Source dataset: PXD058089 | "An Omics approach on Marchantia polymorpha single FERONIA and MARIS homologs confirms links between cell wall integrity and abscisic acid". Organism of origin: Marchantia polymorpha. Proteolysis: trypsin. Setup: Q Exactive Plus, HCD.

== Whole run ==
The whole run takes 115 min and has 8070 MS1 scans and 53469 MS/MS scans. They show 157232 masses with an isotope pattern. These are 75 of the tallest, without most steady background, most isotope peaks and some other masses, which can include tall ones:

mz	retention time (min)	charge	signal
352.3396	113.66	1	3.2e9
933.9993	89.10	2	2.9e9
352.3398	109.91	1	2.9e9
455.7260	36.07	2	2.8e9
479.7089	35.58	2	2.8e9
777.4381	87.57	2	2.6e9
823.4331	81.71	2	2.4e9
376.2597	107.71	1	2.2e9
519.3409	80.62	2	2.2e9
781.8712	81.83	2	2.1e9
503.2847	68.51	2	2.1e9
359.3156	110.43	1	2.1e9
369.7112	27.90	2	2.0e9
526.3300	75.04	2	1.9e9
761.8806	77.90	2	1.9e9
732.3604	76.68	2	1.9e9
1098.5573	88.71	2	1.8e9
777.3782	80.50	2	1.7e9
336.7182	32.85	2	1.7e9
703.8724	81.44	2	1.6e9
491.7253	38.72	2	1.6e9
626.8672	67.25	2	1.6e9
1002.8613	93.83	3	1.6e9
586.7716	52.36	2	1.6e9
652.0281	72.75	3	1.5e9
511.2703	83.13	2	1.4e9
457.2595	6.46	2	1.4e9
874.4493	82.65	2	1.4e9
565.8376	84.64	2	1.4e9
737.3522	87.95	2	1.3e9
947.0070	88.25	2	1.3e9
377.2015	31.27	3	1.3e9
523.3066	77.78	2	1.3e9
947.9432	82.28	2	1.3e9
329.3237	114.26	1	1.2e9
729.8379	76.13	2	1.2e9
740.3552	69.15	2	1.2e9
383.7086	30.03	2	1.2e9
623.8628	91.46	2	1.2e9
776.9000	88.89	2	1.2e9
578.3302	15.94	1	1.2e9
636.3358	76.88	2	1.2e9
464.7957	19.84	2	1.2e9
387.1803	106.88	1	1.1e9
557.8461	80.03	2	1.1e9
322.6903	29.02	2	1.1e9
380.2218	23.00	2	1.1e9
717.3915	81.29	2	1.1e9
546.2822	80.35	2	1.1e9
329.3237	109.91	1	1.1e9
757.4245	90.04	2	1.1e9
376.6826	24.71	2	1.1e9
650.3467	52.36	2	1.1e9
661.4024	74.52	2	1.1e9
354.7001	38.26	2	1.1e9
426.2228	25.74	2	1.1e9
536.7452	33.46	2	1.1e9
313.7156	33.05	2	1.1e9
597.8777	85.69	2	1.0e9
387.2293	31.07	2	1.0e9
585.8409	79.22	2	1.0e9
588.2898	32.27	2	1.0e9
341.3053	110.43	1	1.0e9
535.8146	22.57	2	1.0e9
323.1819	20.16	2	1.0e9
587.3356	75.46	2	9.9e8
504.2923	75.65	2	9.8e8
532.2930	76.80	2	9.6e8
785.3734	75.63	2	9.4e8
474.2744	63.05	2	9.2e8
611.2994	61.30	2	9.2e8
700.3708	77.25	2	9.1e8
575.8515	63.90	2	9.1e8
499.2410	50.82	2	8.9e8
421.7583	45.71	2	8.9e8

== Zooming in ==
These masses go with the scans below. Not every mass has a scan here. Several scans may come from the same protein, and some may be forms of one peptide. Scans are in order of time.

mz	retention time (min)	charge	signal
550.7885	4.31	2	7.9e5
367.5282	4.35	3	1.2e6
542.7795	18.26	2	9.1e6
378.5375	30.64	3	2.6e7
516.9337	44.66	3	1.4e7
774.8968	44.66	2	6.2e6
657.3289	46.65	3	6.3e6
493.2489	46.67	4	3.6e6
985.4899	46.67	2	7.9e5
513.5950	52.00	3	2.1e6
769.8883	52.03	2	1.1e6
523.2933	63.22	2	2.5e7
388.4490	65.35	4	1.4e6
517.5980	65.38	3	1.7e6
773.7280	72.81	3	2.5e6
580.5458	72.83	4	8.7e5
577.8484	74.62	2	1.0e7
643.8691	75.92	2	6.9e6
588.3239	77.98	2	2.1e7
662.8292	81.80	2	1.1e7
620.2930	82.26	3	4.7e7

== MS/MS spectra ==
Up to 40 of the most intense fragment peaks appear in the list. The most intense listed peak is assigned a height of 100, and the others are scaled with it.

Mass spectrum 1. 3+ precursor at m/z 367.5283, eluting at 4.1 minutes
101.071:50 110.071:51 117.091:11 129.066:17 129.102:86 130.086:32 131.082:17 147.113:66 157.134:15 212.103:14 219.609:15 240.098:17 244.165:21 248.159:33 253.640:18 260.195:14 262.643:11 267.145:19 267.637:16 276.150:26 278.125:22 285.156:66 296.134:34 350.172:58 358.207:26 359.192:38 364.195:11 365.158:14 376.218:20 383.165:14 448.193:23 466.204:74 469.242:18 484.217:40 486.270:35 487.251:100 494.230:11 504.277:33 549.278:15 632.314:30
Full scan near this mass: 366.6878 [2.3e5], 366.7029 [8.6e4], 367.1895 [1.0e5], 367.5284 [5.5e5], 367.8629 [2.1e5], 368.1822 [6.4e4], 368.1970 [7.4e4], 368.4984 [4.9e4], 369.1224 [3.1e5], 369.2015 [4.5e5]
Match: SAHSTLQQTK
Conf.: almost certain, 99%
Assignments: 147.113 is y1 | 248.159 is y2 | 376.218 is y3 | 504.277 is y4 | 296.134 is b3 | 383.165 is b4 | 484.217 is b5 | 129.102 is y1-H2O | 130.086 is y1-NH3 | 358.207 is y3-H2O | 359.192 is y3-NH3 | 486.270 is y4-H2O | 487.251 is y4-NH3 | 278.125 is b3-H2O | 365.158 is b4-H2O | 466.204 is b5-H2O | 131.082 is a2 | 101.071 is immonium Q | 110.071 is immonium H

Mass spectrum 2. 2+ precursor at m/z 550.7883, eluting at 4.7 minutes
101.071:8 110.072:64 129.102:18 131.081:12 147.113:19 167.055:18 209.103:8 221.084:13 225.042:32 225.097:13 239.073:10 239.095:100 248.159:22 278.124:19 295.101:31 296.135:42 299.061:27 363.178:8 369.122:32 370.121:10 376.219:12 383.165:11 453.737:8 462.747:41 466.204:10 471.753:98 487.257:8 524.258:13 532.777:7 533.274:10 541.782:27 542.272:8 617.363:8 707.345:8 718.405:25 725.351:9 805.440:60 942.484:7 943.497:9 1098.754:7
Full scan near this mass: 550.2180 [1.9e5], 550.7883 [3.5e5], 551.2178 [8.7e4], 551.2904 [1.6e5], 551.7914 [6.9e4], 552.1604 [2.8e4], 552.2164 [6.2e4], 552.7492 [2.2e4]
Same neutral mass as scan 1, in a different charge state. Recurring here: scan 1's b3, b4, y1, y2 and y3.
Match: SAHSTLQQTK
Conf.: almost certain, 99%
Assignments: 147.113 is y1 | 248.159 is y2 | 376.219 is y3 | 617.363 is y5 | 718.405 is y6 | 805.440 is y7 | 942.484 is y8 | 471.753 is y8++ | 296.135 is b3 | 383.165 is b4 | 725.351 is b7 | 363.178 is b7++ | 129.102 is y1-H2O | 487.257 is y4-NH3 | 462.747 is y8-H2O++ | 278.124 is b3-H2O | 466.204 is b5-H2O | 707.345 is b7-H2O | 131.081 is a2 | 541.782 is p-H2O++ | 542.272 is p-NH3++ | 209.103 is int(AH) | 225.097 is int(HS) | 101.071 is immonium Q | 110.072 is immonium H

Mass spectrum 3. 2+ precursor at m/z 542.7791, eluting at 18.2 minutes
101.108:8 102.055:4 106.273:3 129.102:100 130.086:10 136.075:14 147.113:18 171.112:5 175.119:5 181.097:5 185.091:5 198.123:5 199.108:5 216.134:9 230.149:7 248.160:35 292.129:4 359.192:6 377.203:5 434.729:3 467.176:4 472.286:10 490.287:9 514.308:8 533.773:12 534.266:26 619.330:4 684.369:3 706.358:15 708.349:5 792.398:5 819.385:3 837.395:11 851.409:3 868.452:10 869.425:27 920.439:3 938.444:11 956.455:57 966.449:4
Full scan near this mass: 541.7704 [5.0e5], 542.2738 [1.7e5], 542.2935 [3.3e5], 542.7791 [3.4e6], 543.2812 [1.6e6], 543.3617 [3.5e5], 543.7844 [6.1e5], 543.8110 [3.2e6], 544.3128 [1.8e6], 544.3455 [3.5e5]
Match: KSYSELETK
Conf.: almost certain, 99%
Assignments: 147.113 is y1 | 248.160 is y2 | 377.203 is y3 | 490.287 is y4 | 619.330 is y5 | 706.358 is y6 | 869.425 is y7 | 956.455 is y8 | 216.134 is b2 | 708.349 is b6 | 837.395 is b7 | 938.444 is b8 | 129.102 is y1-H2O | 130.086 is y1-NH3 | 230.149 is y2-H2O | 359.192 is y3-H2O | 851.409 is y7-H2O | 198.123 is b2-H2O | 199.108 is b2-NH3 | 819.385 is b7-H2O | 920.439 is b8-H2O | 101.108 is a1 | 533.773 is p-H2O++ | 534.266 is p-NH3++ | 467.176 is int(SYSE) | 102.055 is immonium E | 136.075 is immonium Y

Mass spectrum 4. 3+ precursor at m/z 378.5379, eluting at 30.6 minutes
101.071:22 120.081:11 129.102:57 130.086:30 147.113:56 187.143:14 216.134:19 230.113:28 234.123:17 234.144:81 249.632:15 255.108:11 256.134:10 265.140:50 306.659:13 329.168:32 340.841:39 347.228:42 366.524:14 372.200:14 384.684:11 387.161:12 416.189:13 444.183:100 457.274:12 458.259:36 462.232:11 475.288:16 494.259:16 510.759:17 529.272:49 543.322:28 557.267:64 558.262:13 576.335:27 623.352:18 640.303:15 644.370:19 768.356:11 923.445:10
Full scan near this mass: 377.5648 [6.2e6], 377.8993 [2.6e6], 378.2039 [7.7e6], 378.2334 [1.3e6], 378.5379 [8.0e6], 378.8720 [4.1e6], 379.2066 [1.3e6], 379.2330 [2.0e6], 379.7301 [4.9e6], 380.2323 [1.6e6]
Match: DRDGLTQLSK as its M+1 isotope
Conf.: highly likely, 90%
Assignments: 147.113 is y1 | 234.144 is y2 | 347.228 is y3 | 475.288 is y4 | 576.335 is y5 | 387.161 is b3 | 444.183 is b4 | 557.267 is b5 | 129.102 is y1-H2O | 130.086 is y1-NH3 | 216.134 is y2-H2O | 457.274 is y4-H2O | 458.259 is y4-NH3 | 255.108 is b2-NH3 | 640.303 is b6-H2O | 768.356 is b7-H2O | 384.684 is b7-H2O++ | 416.189 is a4 | 529.272 is a5 | 372.200 is p-H2O+++ | 230.113 is int(TQ) | 101.071 is immonium Q

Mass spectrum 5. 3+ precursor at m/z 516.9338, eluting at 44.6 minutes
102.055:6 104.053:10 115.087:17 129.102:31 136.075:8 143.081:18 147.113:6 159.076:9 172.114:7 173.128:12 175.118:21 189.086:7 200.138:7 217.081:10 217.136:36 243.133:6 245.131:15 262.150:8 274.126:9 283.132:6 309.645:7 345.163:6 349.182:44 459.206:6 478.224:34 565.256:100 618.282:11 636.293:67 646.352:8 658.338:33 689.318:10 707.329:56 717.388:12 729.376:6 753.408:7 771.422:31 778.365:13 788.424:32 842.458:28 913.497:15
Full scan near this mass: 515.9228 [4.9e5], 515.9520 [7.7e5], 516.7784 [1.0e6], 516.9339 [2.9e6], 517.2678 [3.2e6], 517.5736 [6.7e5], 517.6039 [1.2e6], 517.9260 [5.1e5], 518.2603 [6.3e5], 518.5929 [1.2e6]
Match: AKLETDLAAASESSR
Conf.: almost certain, 98%
Assignments: 175.118 is y1 | 262.150 is y2 | 349.182 is y3 | 478.224 is y4 | 565.256 is y5 | 283.132 is y5++ | 636.293 is y6 | 707.329 is y7 | 778.365 is y8 | 200.138 is b2 | 658.338 is b6 | 771.422 is b7 | 842.458 is b8 | 913.497 is b9 | 274.126 is y5-H2O++ | 618.282 is y6-H2O | 309.645 is y6-H2O++ | 689.318 is y7-H2O | 345.163 is y7-H2O++ | 753.408 is b7-H2O | 115.087 is int(AA-CO) | 143.081 is int(AA) | 159.076 is int(AS) | 189.086 is int(TD-CO) | 217.081 is int(TD) | 243.133 is int(LE) | 459.206 is int(LETD) | 102.055 is immonium E

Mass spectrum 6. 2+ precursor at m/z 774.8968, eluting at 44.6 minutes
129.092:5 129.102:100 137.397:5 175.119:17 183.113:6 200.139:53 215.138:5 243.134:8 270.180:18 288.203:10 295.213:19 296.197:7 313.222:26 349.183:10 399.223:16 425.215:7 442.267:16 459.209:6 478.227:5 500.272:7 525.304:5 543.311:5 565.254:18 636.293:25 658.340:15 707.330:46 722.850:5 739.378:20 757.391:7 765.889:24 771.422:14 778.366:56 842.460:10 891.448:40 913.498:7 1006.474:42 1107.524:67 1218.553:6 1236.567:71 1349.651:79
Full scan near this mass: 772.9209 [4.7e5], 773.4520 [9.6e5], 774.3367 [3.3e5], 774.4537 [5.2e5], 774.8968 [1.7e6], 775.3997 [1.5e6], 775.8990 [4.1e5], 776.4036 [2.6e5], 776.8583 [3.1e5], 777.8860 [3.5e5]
Same neutral mass as scan 5, at another charge and at about the same time. Recurring here: scan 5's b9, y1, y3, y4, y5, y6, y7 and y8.
Match: AKLETDLAAASESSR
Conf.: almost certain, 99%
Assignments: 175.119 is y1 | 349.183 is y3 | 478.227 is y4 | 565.254 is y5 | 636.293 is y6 | 707.330 is y7 | 778.366 is y8 | 891.448 is y9 | 1006.474 is y10 | 1107.524 is y11 | 1236.567 is y12 | 1349.651 is y13 | 739.378 is y14++ | 200.139 is b2 | 313.222 is b3 | 442.267 is b4 | 543.311 is b5 | 658.340 is b6 | 771.422 is b7 | 842.460 is b8 | 913.498 is b9 | 1218.553 is y12-H2O | 183.113 is b2-NH3 | 295.213 is b3-H2O | 296.197 is b3-NH3 | 525.304 is b5-H2O | 765.889 is p-H2O++ | 215.138 is int(LE-CO) | 243.134 is int(LE) | 459.209 is int(LETD)

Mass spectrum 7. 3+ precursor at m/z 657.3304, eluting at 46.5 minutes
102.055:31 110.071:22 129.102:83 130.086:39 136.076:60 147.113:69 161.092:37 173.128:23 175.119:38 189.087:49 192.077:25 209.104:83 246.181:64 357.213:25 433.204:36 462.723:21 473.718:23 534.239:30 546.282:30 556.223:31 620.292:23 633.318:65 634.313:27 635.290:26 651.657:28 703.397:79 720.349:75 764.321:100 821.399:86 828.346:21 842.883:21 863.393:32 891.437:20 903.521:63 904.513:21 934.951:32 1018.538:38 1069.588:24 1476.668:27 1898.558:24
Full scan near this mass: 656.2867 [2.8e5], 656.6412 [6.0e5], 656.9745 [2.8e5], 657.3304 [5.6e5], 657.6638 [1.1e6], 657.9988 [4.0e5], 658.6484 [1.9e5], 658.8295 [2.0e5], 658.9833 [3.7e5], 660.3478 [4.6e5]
Match: TSDKNKDYDSINTLEVK
Conf.: highly likely, 90%
Assignments: 147.113 is y1 | 246.181 is y2 | 703.397 is y6 | 903.521 is y8 | 1018.538 is y9 | 891.437 is y15++ | 934.951 is y16++ | 189.087 is b2 | 534.239 is b9++ | 129.102 is y1-H2O | 130.086 is y1-NH3 | 357.213 is y3-H2O | 161.092 is a2 | 651.657 is p-NH3+++ | 102.055 is immonium E | 136.076 is immonium Y

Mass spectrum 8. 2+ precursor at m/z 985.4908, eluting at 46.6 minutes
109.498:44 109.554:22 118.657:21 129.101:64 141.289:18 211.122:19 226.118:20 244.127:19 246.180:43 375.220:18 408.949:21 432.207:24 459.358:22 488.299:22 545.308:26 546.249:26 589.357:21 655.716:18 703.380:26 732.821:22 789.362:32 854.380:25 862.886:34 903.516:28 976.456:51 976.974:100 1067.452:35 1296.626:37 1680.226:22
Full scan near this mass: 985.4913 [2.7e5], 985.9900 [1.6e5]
Match: TSDKNKDYDSINTLEVK
Conf.: almost certain, 99%
Assignments: 246.180 is y2 | 375.220 is y3 | 488.299 is y4 | 589.357 is y5 | 903.516 is y8 | 1296.626 is y11 | 432.207 is b4 | 546.249 is b5 | 789.362 is b7 | 1067.452 is b9 | 862.886 is b15++ | 129.101 is y1-H2O | 732.821 is b13-H2O++ | 854.380 is b15-NH3++ | 976.974 is p-NH3++ | 244.127 is int(DK)

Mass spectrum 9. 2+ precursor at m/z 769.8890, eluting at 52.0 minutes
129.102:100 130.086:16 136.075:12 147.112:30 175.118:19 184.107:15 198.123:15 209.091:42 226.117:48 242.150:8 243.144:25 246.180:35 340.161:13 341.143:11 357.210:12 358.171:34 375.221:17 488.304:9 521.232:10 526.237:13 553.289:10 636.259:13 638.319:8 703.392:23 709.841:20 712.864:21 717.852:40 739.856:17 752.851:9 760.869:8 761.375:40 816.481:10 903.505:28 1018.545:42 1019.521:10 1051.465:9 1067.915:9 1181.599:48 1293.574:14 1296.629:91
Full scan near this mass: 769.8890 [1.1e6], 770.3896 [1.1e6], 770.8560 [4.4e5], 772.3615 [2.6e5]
Relative to scan 8, this peptide measures about 431.20 Da lighter. Shared peaks include scan 8's y2, y3, y4, y8 and y11. Shifted by that mass: scan 8's b9 to 636.259 (b5 here).
Match: NKDYDSINTLEVK
Conf.: almost certain, 99%
Assignments: 147.112 is y1 | 246.180 is y2 | 375.221 is y3 | 488.304 is y4 | 703.392 is y6 | 816.481 is y7 | 903.505 is y8 | 1018.545 is y9 | 1181.599 is y10 | 1296.629 is y11 | 712.864 is y12++ | 243.144 is b2 | 358.171 is b3 | 521.232 is b4 | 636.259 is b5 | 1051.465 is b9 | 526.237 is b9++ | 1293.574 is b11 | 129.102 is y1-H2O | 130.086 is y1-NH3 | 357.210 is y3-H2O | 226.117 is b2-NH3 | 340.161 is b3-H2O | 341.143 is b3-NH3 | 760.869 is p-H2O++ | 761.375 is p-NH3++ | 136.075 is immonium Y

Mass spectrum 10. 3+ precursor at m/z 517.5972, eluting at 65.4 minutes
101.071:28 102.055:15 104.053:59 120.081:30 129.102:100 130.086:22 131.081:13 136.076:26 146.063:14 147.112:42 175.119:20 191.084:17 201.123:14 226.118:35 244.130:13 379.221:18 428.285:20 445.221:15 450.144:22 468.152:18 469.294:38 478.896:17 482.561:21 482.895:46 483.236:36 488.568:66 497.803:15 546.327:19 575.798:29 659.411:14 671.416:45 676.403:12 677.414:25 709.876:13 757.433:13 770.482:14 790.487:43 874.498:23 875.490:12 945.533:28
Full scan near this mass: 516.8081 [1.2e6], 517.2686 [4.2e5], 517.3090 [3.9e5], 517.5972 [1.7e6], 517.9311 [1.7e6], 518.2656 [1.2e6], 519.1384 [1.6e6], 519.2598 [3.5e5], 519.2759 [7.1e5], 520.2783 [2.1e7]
Match: MSADSLASQLAEAKK as its M+1 isotope
Conf.: highly likely, 85%
Could also be: other, less likely, 15%
Assignments: 147.112 is y1 | 546.327 is y5 | 659.411 is y6 | 874.498 is y8 | 945.533 is y9 | 709.876 is y14++ | 129.102 is y1-H2O | 130.086 is y1-NH3 | 191.084 is a2 | 101.071 is immonium Q | 102.055 is immonium E | 104.053 is immonium M

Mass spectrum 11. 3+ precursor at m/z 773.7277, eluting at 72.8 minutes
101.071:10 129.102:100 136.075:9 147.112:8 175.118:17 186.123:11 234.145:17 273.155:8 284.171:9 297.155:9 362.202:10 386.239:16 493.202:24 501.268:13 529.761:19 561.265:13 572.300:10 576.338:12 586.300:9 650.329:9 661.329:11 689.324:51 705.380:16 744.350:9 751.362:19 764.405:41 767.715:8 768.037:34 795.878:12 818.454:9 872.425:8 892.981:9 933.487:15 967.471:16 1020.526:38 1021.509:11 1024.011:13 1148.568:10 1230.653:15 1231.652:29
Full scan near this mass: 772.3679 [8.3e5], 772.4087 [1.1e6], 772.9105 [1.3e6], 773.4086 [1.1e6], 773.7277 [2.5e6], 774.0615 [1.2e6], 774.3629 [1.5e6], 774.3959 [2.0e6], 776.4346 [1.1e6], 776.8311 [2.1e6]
Match: SGKLDQDKADLQSDIETLQSK
Conf.: almost certain, 99%
Assignments: 147.112 is y1 | 234.145 is y2 | 362.202 is y3 | 576.338 is y5 | 705.380 is y6 | 818.454 is y7 | 933.487 is y8 | 1020.526 is y9 | 1148.568 is y10 | 967.471 is y17++ | 1024.011 is y18++ | 273.155 is b3 | 386.239 is b4 | 501.268 is b5 | 744.350 is b7 | 529.761 is b10++ | 586.300 is b11++ | 650.329 is b12++ | 751.362 is b14++ | 872.425 is b16++ | 129.102 is y1-H2O | 767.715 is p-H2O+++ | 768.037 is p-NH3+++ | 186.123 is int(GK) | 101.071 is immonium Q

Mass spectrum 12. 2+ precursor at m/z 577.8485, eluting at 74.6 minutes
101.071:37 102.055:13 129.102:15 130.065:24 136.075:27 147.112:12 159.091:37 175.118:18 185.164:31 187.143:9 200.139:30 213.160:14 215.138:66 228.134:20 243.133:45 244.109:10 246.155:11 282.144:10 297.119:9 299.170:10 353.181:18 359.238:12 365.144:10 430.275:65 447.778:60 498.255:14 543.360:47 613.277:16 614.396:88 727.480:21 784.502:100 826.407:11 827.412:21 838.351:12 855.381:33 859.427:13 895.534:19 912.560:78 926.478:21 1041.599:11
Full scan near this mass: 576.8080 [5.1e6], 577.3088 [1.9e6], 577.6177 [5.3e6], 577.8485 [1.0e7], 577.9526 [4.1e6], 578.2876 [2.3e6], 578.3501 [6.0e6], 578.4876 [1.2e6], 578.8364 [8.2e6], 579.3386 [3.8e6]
Match: LEQGLAIALAR
Conf.: almost certain, 99%
Assignments: 175.118 is y1 | 246.155 is y2 | 359.238 is y3 | 430.275 is y4 | 543.360 is y5 | 614.396 is y6 | 727.480 is y7 | 784.502 is y8 | 912.560 is y9 | 1041.599 is y10 | 243.133 is b2 | 895.534 is y9-NH3 | 353.181 is b3-H2O | 215.138 is a2 | 299.170 is int(QGL) | 101.071 is immonium Q | 102.055 is immonium E

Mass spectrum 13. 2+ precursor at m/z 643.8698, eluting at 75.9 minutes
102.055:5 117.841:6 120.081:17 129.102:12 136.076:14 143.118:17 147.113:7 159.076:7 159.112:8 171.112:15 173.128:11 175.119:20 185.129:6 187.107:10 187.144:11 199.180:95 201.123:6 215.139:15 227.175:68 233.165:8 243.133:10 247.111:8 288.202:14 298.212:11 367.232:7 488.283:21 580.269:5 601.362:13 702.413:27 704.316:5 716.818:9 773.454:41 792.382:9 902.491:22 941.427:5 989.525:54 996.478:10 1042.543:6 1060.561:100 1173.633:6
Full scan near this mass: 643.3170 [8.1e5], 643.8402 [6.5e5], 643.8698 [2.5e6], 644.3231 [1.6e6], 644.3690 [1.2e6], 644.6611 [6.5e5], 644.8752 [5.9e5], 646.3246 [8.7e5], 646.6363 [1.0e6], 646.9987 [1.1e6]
Match: LLASEATIAELR
Conf.: almost certain, 99%
Assignments: 175.119 is y1 | 288.202 is y2 | 488.283 is y4 | 601.362 is y5 | 702.413 is y6 | 773.454 is y7 | 902.491 is y8 | 989.525 is y9 | 1060.561 is y10 | 227.175 is b2 | 298.212 is b3 | 1042.543 is y10-H2O | 367.232 is b4-H2O | 199.180 is a2 | 159.076 is int(AS) | 185.129 is int(LA) | 187.144 is int(TI-CO) | 215.139 is int(TI) | 243.133 is int(EL) | 102.055 is immonium E

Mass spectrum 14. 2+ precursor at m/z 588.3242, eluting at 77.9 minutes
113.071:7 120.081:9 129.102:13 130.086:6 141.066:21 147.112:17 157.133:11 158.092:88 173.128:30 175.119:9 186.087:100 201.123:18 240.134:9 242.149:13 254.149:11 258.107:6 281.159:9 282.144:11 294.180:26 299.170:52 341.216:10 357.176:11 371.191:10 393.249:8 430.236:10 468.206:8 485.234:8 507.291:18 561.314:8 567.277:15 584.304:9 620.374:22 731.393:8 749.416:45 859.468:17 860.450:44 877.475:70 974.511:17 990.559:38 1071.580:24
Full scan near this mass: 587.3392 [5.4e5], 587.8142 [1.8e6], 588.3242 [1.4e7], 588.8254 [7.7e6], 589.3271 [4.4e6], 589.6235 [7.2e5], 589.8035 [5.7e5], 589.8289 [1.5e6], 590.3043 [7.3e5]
Match: NAIQELNVFK
Conf.: almost certain, 99%
Assignments: 147.112 is y1 | 294.180 is y2 | 393.249 is y3 | 507.291 is y4 | 620.374 is y5 | 749.416 is y6 | 877.475 is y7 | 990.559 is y8 | 186.087 is b2 | 299.170 is b3 | 129.102 is y1-H2O | 130.086 is y1-NH3 | 859.468 is y7-H2O | 860.450 is y7-NH3 | 430.236 is y7-H2O++ | 281.159 is b3-H2O | 282.144 is b3-NH3 | 158.092 is a2 | 242.149 is int(IQ) | 258.107 is int(QE) | 357.176 is int(ELN) | 371.191 is int(IQE) | 485.234 is int(QELN) | 120.081 is immonium F

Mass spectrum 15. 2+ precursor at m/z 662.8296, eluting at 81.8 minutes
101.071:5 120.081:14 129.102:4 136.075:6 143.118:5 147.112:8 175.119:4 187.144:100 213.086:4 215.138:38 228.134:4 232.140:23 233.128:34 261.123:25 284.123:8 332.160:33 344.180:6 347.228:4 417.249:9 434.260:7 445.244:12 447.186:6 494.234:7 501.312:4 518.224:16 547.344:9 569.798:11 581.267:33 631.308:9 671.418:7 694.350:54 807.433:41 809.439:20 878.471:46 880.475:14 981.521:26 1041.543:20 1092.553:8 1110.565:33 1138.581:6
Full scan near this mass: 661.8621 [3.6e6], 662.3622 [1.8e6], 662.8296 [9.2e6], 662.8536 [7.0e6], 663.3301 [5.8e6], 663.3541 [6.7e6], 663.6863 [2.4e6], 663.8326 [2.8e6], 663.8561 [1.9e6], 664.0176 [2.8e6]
Match: ADPYAIISFDGR
Conf.: almost certain, 99%
Assignments: 175.119 is y1 | 232.140 is y2 | 494.234 is y4 | 581.267 is y5 | 694.350 is y6 | 807.433 is y7 | 878.471 is y8 | 1041.543 is y9 | 1138.581 is y10 | 569.798 is y10++ | 284.123 is b3 | 447.186 is b4 | 518.224 is b5 | 631.308 is b6 | 213.086 is int(DP) | 233.128 is int(PY-CO) | 261.123 is int(PY) | 332.160 is int(PYA) | 445.244 is int(PYAI) | 120.081 is immonium F | 136.075 is immonium Y

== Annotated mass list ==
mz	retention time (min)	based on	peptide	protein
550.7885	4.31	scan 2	SAHSTLQQTK	C2 domain-containing protein (A0A176WS12)
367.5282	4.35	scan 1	SAHSTLQQTK	C2 domain-containing protein (A0A176WS12)
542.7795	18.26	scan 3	KSYSELETK	C2 domain-containing protein (A0A176WS12)
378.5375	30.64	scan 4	DRDGLTQLSK as its M+1 isotope	HIT domain-containing protein (A0A176W4B2)
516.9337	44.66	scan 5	AKLETDLAAASESSR	C2 domain-containing protein (A0A176WS12)
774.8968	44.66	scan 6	AKLETDLAAASESSR	C2 domain-containing protein (A0A176WS12)
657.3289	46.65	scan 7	TSDKNKDYDSINTLEVK	C2 domain-containing protein (A0A176WS12)
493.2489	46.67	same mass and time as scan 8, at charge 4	TSDKNKDYDSINTLEVK	C2 domain-containing protein (A0A176WS12)
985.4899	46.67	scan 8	TSDKNKDYDSINTLEVK	C2 domain-containing protein (A0A176WS12)
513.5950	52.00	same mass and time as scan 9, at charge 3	NKDYDSINTLEVK	C2 domain-containing protein (A0A176WS12)
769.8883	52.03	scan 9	NKDYDSINTLEVK	C2 domain-containing protein (A0A176WS12)
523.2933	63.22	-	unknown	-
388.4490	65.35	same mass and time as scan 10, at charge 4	MSADSLASQLAEAKK as its M+1 isotope	C2 domain-containing protein (A0A176WS12)
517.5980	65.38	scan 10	MSADSLASQLAEAKK as its M+1 isotope	C2 domain-containing protein (A0A176WS12)
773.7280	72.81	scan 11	SGKLDQDKADLQSDIETLQSK	C2 domain-containing protein (A0A176WS12)
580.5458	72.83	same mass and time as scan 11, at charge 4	SGKLDQDKADLQSDIETLQSK	C2 domain-containing protein (A0A176WS12)
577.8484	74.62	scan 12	LEQGLAIALAR	C2 domain-containing protein (A0A176WS12)
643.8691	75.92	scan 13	LLASEATIAELR	C2 domain-containing protein (A0A176WS12)
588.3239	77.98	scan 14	NAIQELNVFK	C2 domain-containing protein (A0A176WS12)
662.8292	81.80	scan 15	ADPYAIISFDGR	C2 domain-containing protein (A0A176WS12)
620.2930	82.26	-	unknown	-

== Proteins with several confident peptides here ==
- Scans 1, 2, 3, 5, 6, 7, 8, 9, 10, 11, 12, 13, 14 and 15: 11 peptides of C2 domain-containing protein (AXG93_879s1070, A0A176WS12). These scans cover residues 37-48, 105-121, 265-287, 387-398, 427-436, 448-457, 549-563, 663-673 and 800-820 of its 1505 residues.